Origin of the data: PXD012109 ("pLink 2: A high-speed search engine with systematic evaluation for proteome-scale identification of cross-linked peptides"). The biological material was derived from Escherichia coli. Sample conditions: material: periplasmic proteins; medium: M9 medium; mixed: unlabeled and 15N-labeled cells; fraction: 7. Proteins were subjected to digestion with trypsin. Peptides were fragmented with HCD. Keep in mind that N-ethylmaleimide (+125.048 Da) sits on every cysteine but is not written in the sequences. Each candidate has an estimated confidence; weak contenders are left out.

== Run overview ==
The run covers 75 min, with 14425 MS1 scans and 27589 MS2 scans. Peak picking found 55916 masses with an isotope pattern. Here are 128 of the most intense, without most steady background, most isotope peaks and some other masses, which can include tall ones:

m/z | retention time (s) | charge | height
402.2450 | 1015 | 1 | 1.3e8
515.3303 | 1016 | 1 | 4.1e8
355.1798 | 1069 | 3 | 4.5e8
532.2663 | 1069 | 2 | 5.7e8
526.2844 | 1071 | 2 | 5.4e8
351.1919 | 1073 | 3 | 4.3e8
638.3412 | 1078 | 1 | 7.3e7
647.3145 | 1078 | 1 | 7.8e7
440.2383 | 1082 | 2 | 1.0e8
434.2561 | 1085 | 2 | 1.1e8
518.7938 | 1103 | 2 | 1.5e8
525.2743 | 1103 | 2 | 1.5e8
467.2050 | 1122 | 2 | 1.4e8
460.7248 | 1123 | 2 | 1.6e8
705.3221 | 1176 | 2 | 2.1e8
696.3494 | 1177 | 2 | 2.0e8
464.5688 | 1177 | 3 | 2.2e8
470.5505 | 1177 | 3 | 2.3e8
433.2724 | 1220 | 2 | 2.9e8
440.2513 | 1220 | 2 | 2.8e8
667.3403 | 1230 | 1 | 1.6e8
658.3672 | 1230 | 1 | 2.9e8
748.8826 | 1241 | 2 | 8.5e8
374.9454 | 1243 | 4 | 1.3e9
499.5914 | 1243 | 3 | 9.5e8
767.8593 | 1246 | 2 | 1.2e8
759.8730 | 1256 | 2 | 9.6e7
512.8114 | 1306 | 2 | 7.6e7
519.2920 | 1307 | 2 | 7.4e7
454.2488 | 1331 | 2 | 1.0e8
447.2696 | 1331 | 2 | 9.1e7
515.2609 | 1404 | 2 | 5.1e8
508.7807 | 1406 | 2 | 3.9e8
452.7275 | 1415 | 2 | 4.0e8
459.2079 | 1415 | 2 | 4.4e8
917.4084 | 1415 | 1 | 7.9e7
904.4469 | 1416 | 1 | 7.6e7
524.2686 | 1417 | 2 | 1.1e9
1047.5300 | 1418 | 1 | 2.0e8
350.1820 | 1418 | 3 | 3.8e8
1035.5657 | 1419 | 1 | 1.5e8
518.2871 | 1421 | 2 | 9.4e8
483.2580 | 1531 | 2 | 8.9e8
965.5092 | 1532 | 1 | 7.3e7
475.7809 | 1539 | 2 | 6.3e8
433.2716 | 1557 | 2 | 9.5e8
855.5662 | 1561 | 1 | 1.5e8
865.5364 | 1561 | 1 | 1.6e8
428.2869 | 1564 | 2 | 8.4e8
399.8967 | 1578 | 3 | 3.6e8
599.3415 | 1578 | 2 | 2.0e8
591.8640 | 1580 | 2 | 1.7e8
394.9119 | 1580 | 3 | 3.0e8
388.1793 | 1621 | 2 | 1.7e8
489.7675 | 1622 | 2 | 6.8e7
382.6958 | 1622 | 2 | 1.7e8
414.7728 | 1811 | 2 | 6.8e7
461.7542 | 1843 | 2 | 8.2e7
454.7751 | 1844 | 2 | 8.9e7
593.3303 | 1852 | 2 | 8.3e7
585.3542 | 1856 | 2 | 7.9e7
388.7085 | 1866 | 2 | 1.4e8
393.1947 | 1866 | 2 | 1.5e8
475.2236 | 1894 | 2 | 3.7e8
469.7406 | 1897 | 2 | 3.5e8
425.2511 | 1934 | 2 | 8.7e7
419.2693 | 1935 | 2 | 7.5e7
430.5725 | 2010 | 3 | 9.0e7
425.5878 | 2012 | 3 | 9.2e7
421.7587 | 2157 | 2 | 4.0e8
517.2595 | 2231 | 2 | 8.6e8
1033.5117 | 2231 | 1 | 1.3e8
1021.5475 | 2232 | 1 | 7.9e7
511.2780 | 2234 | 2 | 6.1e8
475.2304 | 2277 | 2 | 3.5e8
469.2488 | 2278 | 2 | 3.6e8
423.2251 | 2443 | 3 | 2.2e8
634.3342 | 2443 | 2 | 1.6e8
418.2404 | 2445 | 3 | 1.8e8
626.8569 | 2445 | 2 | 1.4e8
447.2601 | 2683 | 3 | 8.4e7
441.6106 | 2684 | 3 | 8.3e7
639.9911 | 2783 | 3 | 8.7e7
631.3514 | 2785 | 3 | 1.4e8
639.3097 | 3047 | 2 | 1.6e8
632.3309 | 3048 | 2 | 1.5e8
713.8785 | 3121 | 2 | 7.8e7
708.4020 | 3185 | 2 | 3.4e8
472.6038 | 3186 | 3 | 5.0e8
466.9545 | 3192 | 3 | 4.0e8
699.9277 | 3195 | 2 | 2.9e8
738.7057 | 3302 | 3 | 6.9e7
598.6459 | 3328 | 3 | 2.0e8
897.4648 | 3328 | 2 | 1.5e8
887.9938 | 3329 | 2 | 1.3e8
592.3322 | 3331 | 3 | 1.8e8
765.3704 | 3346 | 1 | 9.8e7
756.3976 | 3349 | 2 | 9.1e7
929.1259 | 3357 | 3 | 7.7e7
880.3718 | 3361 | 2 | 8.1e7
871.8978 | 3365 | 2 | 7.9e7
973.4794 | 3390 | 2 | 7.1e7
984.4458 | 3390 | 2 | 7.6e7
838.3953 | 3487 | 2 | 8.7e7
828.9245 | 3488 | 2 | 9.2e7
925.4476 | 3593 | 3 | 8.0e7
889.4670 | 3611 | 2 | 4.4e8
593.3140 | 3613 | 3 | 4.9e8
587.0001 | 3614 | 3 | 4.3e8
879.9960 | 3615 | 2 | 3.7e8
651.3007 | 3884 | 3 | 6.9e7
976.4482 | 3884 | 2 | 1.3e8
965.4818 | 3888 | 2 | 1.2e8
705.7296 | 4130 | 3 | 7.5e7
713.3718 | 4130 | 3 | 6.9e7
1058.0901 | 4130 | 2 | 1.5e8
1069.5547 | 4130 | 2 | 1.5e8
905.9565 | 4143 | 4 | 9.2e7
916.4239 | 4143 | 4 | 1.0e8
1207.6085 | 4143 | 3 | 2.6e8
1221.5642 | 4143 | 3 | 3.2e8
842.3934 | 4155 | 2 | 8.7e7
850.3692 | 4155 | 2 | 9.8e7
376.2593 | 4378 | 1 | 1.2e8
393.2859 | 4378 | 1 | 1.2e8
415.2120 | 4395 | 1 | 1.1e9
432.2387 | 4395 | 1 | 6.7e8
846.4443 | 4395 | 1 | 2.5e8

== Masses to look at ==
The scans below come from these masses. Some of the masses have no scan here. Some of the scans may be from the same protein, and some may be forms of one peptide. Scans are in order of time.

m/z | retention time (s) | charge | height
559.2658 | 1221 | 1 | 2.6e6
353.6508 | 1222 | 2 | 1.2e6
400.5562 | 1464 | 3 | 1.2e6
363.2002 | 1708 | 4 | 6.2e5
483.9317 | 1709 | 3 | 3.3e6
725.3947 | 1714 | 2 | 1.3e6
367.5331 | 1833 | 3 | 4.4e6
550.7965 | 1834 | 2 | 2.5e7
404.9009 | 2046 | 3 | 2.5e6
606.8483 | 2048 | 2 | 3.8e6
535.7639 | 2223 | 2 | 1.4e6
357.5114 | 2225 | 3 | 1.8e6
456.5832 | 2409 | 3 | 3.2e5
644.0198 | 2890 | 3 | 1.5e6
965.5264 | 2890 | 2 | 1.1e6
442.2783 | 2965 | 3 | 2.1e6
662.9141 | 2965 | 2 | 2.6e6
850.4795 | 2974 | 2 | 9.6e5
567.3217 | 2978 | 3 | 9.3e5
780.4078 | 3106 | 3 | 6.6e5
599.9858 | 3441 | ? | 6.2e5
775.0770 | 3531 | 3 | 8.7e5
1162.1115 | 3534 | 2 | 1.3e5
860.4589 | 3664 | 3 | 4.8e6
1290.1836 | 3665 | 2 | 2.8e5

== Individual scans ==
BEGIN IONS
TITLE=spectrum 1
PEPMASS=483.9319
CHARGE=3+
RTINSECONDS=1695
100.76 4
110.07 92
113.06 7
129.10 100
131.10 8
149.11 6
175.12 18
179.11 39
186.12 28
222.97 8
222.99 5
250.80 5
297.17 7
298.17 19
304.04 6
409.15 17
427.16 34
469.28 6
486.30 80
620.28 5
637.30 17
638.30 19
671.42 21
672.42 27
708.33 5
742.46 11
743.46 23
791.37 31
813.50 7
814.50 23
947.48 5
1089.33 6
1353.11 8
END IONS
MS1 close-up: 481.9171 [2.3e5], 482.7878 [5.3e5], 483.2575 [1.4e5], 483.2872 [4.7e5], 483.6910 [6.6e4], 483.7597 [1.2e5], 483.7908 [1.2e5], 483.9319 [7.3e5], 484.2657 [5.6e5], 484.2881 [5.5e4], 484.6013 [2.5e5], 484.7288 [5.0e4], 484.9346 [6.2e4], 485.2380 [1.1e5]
Ion assignments:
175.12	y1 +R
486.30	y4 +PLT
671.42	y6 +GK
742.46	y7 +A
813.50	y8 +A
427.16	b4
637.30	b6 +PL
708.33	b7 +A
186.12	y3-H2O(2+)
469.28	y4-NH3
409.15	b4-H2O
298.17	int(SPL)
110.07	immonium H
Possible peptides:
#1 HSDSPLAAGKPLTR (0.90)

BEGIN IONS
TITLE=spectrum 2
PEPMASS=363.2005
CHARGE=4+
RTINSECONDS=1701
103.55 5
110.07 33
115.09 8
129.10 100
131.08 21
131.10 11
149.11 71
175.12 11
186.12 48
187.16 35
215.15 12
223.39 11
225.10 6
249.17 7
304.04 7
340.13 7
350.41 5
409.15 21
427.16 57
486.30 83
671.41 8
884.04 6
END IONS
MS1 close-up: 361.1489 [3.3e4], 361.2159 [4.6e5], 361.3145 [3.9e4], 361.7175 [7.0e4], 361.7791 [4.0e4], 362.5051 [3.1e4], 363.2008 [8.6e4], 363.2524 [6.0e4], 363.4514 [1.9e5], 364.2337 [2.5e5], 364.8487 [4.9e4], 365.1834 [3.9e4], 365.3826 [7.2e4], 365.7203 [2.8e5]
Same neutral mass as scan 1, in a different charge state and at about the same time. Recurring here: that scan's b4, y1, y4 and y6.
Ion assignments:
175.12	y1 +R
486.30	y4 +PLT
671.41	y6 +GK
225.10	b2 +HS
427.16	b4 +DS
186.12	y3-H2O(2+)
409.15	b4-H2O
110.07	immonium H
Possible peptides:
#1 HSDSPLAAGKPLTR (0.90)

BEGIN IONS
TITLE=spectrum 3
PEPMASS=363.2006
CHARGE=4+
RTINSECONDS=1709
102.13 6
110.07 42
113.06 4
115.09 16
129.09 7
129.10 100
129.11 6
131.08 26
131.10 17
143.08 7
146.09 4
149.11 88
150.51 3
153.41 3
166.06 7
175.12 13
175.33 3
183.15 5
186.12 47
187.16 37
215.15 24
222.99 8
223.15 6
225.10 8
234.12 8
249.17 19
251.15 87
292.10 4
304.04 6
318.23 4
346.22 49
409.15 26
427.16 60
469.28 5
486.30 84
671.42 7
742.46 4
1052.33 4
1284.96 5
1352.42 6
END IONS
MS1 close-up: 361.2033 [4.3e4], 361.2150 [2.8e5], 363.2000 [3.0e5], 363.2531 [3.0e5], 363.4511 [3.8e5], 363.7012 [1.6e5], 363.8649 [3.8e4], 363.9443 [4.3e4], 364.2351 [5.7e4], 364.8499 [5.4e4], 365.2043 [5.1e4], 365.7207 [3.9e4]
Same precursor as scan 2 and at about the same time. Shared peaks include that scan's b2, b4, y1, y4 and y6.
Ion assignments:
175.12	y1 +R
486.30	y4 +PLT
671.42	y6 +GK
742.46	y7 +A
225.10	b2 +HS
427.16	b4 +DS
186.12	y3-H2O(2+)
469.28	y4-NH3
409.15	b4-H2O
110.07	immonium H
129.11	immonium R
Possible peptides:
#1 HSDSPLAAGKPLTR (0.90)

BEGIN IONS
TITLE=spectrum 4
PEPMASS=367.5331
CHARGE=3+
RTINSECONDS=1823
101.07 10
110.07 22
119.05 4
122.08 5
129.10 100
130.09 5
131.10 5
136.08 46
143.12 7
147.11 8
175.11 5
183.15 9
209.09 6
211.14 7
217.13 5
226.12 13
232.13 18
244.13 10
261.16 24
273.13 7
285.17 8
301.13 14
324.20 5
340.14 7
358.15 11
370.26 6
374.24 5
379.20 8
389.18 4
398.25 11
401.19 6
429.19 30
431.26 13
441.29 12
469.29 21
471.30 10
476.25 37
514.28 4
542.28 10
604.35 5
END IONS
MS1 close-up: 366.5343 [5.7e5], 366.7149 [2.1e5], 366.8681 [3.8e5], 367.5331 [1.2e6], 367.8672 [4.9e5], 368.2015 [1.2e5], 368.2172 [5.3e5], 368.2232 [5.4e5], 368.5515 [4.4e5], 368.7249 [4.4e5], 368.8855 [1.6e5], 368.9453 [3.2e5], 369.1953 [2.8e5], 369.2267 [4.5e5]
Ion assignments:
147.11	y1 +K
261.16	y2 +N
374.24	y3 +L
431.26	y4 +G
301.13	b2 +HY
358.15	b3 +G
429.19	b4 +A
129.10	y1-H2O
130.09	y1-NH3
244.13	y2-NH3
340.14	b3-H2O
273.13	a2
401.19	a4
101.07	immonium Q
110.07	immonium H
136.08	immonium Y
Possible peptides:
#1 HYGALQGLNK (0.99)

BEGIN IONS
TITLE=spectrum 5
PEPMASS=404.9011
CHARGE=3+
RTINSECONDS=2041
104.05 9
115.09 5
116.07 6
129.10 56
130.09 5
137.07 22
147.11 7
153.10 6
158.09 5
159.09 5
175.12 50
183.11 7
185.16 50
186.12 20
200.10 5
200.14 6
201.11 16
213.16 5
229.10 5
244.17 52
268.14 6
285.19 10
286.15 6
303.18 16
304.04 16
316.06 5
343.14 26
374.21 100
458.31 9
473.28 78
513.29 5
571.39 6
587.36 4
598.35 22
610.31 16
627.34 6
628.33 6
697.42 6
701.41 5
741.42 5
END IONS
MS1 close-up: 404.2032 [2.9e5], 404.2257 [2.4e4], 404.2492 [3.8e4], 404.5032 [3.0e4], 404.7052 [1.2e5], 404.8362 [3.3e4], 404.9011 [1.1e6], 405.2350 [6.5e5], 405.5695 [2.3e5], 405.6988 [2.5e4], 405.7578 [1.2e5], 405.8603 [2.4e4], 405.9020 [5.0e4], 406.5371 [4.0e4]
Ion assignments:
175.12	y1 +R
303.18	y2 +Q
374.21	y3 +A
473.28	y4 +V
186.12	b2 +GK
285.19	b3 +V
158.09	y1-NH3
286.15	y2-NH3
183.11	b4-NH3(2+)
610.31	b6-NH3
185.16	int(IV-CO)
200.10	int(AQ)
201.11	int(PM-CO)
213.16	int(IV)
229.10	int(PM)
343.14	int(PMN)
104.05	immonium M
Possible peptides:
#1 GKVPMNIVAQR (0.99)

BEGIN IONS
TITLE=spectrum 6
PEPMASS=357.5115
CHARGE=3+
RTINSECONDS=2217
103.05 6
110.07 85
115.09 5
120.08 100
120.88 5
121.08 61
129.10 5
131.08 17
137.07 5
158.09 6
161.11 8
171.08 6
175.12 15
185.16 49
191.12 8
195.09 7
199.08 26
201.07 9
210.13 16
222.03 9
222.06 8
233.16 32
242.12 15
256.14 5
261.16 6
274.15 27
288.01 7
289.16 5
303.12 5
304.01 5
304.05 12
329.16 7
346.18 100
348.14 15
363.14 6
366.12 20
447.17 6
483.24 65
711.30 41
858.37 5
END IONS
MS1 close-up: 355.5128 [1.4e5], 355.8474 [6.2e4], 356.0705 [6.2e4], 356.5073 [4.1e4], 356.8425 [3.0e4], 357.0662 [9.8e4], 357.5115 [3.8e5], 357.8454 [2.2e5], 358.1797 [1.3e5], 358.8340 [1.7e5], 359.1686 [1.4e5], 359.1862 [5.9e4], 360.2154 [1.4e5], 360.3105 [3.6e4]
Ion assignments:
175.12	y1 +R
289.16	y3 +GG
346.18	y4 +G
483.24	y5 +H
242.12	y5(2+)
711.30	y6 +C
858.37	y7 +F
158.09	y1-NH3
329.16	y4-NH3
185.16	a2
195.09	int(HG)
233.16	int(LF-CO)
261.16	int(LF)
366.12	int(CH)
110.07	immonium H
120.08	immonium F
Possible peptides:
#1 VLFCHGGGR (0.99)

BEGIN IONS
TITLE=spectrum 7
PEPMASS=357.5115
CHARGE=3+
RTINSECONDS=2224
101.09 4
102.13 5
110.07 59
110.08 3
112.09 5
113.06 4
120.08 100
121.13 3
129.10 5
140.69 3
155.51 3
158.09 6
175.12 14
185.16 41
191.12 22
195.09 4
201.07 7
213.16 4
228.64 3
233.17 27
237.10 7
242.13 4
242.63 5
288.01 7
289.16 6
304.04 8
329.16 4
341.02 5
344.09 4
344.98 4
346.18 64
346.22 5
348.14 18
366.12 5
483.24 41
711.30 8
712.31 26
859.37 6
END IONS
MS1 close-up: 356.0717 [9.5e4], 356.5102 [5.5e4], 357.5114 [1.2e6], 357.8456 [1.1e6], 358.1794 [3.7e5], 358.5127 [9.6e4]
Same precursor as scan 6 and at about the same time. Shared peaks include that scan's y1, y3, y4, y5, y5(2+) and y6.
Ion assignments:
175.12	y1 +R
289.16	y3 +GG
346.18	y4 +G
483.24	y5 +H
242.13	y5(2+)
711.30	y6 +C
213.16	b2 +VL
158.09	y1-NH3
329.16	y4-NH3
185.16	a2
195.09	int(HG)
366.12	int(CH)
110.07	immonium H
112.09	immonium R-NH3
120.08	immonium F
Possible peptides:
#1 VLFCHGGGR (0.99)

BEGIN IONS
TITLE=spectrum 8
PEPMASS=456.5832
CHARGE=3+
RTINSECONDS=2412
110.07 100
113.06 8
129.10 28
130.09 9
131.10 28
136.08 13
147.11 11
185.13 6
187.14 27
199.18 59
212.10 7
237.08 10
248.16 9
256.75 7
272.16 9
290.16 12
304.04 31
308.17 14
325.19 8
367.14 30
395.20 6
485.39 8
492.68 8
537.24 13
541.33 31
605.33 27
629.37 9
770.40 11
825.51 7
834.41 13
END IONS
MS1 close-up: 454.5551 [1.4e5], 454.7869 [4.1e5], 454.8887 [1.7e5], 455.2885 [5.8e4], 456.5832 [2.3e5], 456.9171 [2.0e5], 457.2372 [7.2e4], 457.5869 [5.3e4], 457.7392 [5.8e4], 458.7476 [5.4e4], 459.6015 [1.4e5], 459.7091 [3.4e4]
Ion assignments:
147.11	y1 +K
248.16	y2 +T
395.20	y3 +M[Oxidation]
605.33	y5 +PL
834.41	y8 +GGD
129.10	y1-H2O
130.09	y1-NH3
199.18	a2
308.17	int(GIH)
367.14	int(HGGD)
110.07	immonium H
Possible peptides:
#1 IIGIHGGDPLM[Oxidation]TK (0.90)

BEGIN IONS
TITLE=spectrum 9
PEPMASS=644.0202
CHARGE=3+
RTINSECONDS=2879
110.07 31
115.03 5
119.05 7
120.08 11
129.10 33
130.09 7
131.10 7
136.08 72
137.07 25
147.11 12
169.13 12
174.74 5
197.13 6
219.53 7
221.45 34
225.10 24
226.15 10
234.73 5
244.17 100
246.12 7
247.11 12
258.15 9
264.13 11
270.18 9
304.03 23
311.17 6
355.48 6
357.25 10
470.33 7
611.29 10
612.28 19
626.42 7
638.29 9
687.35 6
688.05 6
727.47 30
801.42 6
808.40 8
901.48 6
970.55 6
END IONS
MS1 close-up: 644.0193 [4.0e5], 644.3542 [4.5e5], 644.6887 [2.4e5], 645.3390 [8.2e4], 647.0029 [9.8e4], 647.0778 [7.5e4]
Ion assignments:
147.11	y1 +K
244.17	y2 +P
357.25	y3 +L
470.33	y4 +L
626.42	y6 +GV
727.47	y7 +T
901.48	y16(2+)
129.10	y1-H2O
130.09	y1-NH3
226.15	y2-H2O
611.29	b5-H2O
612.28	b5-NH3
808.40	b7-NH3
264.13	a2
169.13	int(PV-CO)
197.13	int(PV)
258.15	int(TGV)
270.18	int(GVL)
311.17	int(PVN)
110.07	immonium H
136.08	immonium Y
Possible peptides:
#1 QYLSHPVNTYTGVLLPK (0.90)

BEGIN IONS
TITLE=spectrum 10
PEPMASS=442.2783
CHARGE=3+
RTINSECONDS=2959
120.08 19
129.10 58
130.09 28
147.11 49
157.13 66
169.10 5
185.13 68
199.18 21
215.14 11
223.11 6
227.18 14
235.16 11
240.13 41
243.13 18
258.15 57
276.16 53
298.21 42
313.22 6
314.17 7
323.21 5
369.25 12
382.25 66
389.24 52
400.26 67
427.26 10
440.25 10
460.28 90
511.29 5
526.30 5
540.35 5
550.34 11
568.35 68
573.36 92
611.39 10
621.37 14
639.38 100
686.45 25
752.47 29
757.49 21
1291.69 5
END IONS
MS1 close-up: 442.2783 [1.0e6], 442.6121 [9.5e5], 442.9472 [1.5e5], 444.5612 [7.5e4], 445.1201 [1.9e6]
Ion assignments:
147.11	y1 +K
276.16	y2 +E
389.24	y3 +L
460.28	y4 +A
573.36	y5 +L
686.45	y6 +I
757.49	y7 +A
313.22	b3 +KAL
400.26	b4 +S
568.35	b6 +PA
639.38	b7 +A
752.47	b8 +I
129.10	y1-H2O
130.09	y1-NH3
258.15	y2-H2O
382.25	b4-H2O
550.34	b6-H2O
621.37	b7-H2O
540.35	a6
611.39	a7
157.13	int(AL-CO)
169.10	int(PA)
185.13	int(AL)
199.18	int(IL-CO)
215.14	int(LE-CO)
227.18	int(IL)
240.13	int(PAA)
243.13	int(LE)
298.21	int(AIL)
314.17	int(ALE)
369.25	int(AAIL)
427.26	int(LALE)
Possible peptides:
#1 KALSPAAILALEK (0.99)

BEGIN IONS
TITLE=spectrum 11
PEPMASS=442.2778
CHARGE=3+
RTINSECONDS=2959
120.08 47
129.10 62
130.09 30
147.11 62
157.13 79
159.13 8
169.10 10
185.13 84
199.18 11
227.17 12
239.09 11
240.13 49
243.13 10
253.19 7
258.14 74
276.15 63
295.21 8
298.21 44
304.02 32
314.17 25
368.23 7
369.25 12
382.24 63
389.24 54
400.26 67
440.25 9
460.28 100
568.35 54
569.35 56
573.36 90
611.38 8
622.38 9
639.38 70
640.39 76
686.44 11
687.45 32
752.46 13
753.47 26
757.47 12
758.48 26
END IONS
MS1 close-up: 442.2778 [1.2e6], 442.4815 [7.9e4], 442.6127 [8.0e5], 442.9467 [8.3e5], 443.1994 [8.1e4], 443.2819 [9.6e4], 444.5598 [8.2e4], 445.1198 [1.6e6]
The same precursor as scan 10 and at about the same time. Shared peaks include that scan's b8, y1, y2, y3, y4, y5, y6 and y7.
Ion assignments:
147.11	y1 +K
276.15	y2 +E
389.24	y3 +L
460.28	y4 +A
573.36	y5 +L
686.44	y6 +I
757.47	y7 +A
400.26	b4
568.35	b6 +PA
639.38	b7 +A
752.46	b8 +I
129.10	y1-H2O
130.09	y1-NH3
258.14	y2-H2O
295.21	b3-H2O
382.24	b4-H2O
157.13	int(AL-CO)
169.10	int(PA)
185.13	int(AL)
199.18	int(IL-CO)
227.17	int(IL)
240.13	int(PAA)
243.13	int(LE)
298.21	int(AIL)
314.17	int(ALE)
369.25	int(AAIL)
Possible peptides:
#1 KALSPAAILALEK (0.99)

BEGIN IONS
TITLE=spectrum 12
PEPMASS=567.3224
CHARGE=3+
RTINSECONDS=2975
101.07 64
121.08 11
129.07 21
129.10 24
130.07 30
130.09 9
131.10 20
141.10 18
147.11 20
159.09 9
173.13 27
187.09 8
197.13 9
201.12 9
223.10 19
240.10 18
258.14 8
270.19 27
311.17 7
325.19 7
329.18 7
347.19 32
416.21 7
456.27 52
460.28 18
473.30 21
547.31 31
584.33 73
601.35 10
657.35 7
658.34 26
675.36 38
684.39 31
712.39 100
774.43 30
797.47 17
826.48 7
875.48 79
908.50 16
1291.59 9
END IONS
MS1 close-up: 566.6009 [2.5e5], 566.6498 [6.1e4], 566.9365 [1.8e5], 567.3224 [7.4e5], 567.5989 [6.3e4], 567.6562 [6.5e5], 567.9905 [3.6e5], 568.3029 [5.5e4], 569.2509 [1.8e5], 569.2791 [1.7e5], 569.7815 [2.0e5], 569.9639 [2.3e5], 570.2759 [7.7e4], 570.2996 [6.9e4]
Ion assignments:
147.11	y1 +K
347.19	y3 +AE
460.28	y4 +L
547.31	y5 +S
675.36	y6 +Q
774.43	y7 +V
875.48	y8 +T
270.19	b2 +RL
456.27	b3 +W
584.33	b4 +Q
712.39	b5 +Q
129.10	y1-H2O
130.09	y1-NH3
258.14	y2-H2O
329.18	y3-H2O
657.35	y6-H2O
658.34	y6-NH3
908.50	b7-H2O
684.39	a5
173.13	int(TV-CO)
201.12	int(TV)
416.21	int(TVQS)
101.07	immonium Q
159.09	immonium W
Possible peptides:
#1 RLWQQITVQSLAEK (0.99)

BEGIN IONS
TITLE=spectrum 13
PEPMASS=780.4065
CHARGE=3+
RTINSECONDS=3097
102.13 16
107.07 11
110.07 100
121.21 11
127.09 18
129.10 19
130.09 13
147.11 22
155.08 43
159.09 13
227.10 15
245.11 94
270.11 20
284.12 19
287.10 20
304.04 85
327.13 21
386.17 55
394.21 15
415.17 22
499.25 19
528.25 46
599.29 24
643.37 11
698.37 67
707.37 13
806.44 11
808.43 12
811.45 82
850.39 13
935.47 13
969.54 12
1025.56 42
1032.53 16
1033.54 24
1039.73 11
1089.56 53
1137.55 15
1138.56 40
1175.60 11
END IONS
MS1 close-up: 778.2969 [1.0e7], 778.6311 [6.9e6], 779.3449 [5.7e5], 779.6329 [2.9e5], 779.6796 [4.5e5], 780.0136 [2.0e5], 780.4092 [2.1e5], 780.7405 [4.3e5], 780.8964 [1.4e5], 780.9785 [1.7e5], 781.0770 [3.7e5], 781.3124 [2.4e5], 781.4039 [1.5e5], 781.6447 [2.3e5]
Ion assignments:
147.11	y1 +K
707.37	y6
806.44	y7 +V
935.47	y8 +E
1032.53	y9 +P
1089.56	y10 +G
415.17	b3 +NYH
528.25	b4 +I
599.29	b5 +A
698.37	b6 +V
811.45	b7 +L
129.10	y1-H2O
130.09	y1-NH3
1025.56	y10-CH4SO
127.09	int(PG-CO)
155.08	int(PG)
227.10	int(PE)
270.11	int(PGD)
284.12	int(GPE)
327.13	int(PGDG)
110.07	immonium H
Possible peptides:
#1 NYHIAVLPGDGIGPEVM[Oxidation]TQALK (0.99)

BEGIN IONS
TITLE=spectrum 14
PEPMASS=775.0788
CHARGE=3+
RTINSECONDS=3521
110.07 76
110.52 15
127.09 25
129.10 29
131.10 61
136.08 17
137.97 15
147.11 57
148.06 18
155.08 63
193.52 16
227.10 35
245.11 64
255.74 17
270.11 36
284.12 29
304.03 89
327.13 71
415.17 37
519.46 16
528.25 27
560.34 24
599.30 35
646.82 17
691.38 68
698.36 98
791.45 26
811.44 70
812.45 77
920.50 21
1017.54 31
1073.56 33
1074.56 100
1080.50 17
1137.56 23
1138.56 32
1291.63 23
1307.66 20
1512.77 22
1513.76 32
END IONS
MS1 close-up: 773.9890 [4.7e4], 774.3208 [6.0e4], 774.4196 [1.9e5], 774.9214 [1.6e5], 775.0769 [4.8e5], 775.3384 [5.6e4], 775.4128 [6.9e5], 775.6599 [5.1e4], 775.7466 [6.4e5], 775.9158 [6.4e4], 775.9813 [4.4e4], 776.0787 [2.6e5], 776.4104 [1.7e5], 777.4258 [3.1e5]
Against scan 13, the neutral mass is about 15.98 Da lighter. The peaks in common include that scan's b3, b4, b5, b6, b7 and y1. Moved by the same mass: that scan's y6 to 691.38, y10 to 1073.56.
Ion assignments:
147.11	y1 +K
560.34	y5
691.38	y6 +M
1073.56	y10
1512.77	y15
415.17	b3 +NYH
528.25	b4 +I
599.30	b5 +A
698.36	b6 +V
811.44	b7 +L
1137.56	b11
1307.66	b13 +IG
129.10	y1-H2O
270.11	int(PGD)
284.12	int(GPE)
327.13	int(PGDG)
110.07	immonium H
136.08	immonium Y
1138.56	b11+i
Possible peptides:
#1 NYHIAVLPGDGIGPEVMTQALK (0.99)

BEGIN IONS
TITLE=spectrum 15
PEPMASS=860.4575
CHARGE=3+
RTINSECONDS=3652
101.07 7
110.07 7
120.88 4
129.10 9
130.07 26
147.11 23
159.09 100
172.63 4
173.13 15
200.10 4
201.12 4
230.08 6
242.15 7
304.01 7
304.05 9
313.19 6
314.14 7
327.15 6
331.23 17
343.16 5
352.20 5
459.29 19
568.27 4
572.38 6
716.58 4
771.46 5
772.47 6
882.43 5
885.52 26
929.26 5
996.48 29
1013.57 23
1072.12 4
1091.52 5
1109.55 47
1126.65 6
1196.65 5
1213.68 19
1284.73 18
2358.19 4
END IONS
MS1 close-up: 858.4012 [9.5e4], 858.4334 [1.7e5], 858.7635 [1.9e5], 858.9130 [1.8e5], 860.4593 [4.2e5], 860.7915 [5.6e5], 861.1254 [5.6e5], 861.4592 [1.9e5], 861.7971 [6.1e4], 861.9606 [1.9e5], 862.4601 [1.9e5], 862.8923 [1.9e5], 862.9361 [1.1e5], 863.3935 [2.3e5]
Ion assignments:
147.11	y1 +K
331.23	y3 +AL
459.29	y4 +Q
572.38	y5 +I
771.46	y7 +AQ
885.52	y8 +N
1013.57	y9 +Q
1126.65	y10 +L
1213.68	y11 +S
1284.73	y12 +A
352.20	b3 +ITH
882.43	b8
996.48	b9 +N
1109.55	b10 +I
129.10	y1-H2O
1196.65	y11-NH3
173.13	int(SL-CO)
200.10	int(AQ)
201.12	int(SL)
230.08	int(ND)
242.15	int(LQ)
313.19	int(AQI)
314.14	int(QNA)
343.16	int(IND)
101.07	immonium Q
110.07	immonium H
159.09	immonium W
Possible peptides:
#1 ITHSTINDNIWASLQNAQIQALK (0.99)

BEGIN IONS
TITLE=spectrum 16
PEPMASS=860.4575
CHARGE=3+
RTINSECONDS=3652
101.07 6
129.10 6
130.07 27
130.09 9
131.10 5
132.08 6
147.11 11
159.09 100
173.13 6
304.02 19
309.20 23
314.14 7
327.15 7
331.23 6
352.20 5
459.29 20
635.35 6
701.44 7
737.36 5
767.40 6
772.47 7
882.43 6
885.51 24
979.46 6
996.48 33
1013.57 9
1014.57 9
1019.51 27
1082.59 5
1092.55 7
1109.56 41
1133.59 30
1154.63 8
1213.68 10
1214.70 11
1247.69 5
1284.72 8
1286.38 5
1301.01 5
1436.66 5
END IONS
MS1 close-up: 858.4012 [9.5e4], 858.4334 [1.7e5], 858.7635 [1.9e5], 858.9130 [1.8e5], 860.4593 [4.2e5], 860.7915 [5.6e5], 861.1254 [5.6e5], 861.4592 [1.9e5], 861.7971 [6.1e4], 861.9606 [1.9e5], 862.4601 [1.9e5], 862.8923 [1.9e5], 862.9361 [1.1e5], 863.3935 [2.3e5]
Same precursor as scan 15 and at about the same time. The peaks in common include that scan's b10, y1, y3, y4, y8, y9, y11 and y12.
Ion assignments:
147.11	y1 +K
331.23	y3 +AL
459.29	y4 +Q
885.51	y8
1013.57	y9 +Q
1213.68	y11 +SL
1284.72	y12 +A
352.20	b3 +ITH
767.40	b7
882.43	b8 +D
996.48	b9 +N
1109.56	b10 +I
129.10	y1-H2O
130.09	y1-NH3
635.35	b6-H2O
979.46	b9-NH3
1436.66	b13-NH3
314.14	int(QNA)
101.07	immonium Q
159.09	immonium W
1014.57	y9+i
Possible peptides:
#1 ITHSTINDNIWASLQNAQIQALK (0.99)

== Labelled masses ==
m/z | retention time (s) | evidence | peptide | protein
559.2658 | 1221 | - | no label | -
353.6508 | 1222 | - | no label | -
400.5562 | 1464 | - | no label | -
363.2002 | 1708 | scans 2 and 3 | HSDSPLAAGKPLTR | pqqL
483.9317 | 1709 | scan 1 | HSDSPLAAGKPLTR | pqqL
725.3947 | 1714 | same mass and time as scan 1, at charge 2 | HSDSPLAAGKPLTR | pqqL
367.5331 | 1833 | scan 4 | HYGALQGLNK | gpmA
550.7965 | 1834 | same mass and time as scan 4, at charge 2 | HYGALQGLNK | gpmA
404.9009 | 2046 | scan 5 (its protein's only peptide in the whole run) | GKVPMNIVAQR | tig (rests on one peptide)
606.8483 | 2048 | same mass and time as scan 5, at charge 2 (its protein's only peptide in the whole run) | GKVPMNIVAQR | tig (rests on one peptide)
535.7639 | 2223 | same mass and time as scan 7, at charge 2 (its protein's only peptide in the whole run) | VLFCHGGGR | serC (rests on one peptide)
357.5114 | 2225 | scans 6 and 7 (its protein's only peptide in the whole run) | VLFCHGGGR | serC (rests on one peptide)
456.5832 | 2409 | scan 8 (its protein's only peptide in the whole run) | IIGIHGGDPLM[Oxidation]TK | thiM (rests on one peptide)
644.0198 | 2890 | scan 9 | QYLSHPVNTYTGVLLPK | pqqL
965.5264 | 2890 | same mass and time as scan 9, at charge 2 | QYLSHPVNTYTGVLLPK | pqqL
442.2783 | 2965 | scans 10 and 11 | KALSPAAILALEK | pqqL
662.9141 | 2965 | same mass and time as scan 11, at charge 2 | KALSPAAILALEK | pqqL
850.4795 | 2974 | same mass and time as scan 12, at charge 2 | RLWQQITVQSLAEK | pqqL
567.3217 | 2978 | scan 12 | RLWQQITVQSLAEK | pqqL
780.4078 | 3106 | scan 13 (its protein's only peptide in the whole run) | NYHIAVLPGDGIGPEVM[Oxidation]TQALK | leuB (rests on one peptide)
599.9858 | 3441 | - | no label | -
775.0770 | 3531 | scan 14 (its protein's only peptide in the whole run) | NYHIAVLPGDGIGPEVMTQALK | leuB (rests on one peptide)
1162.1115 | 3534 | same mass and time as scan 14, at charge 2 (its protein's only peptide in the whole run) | NYHIAVLPGDGIGPEVMTQALK | leuB (rests on one peptide)
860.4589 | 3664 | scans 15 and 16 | ITHSTINDNIWASLQNAQIQALK | pqqL
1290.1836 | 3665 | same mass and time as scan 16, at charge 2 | ITHSTINDNIWASLQNAQIQALK | pqqL

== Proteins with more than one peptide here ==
- Scans 1, 2, 3, 9, 10, 11, 12, 15 and 16: 5 peptides of Probable zinc protease PqqL (pqqL, P31828). These scans cover residues 433-446, 470-482, 627-649, 729-742 and 915-931 of its 931 residues.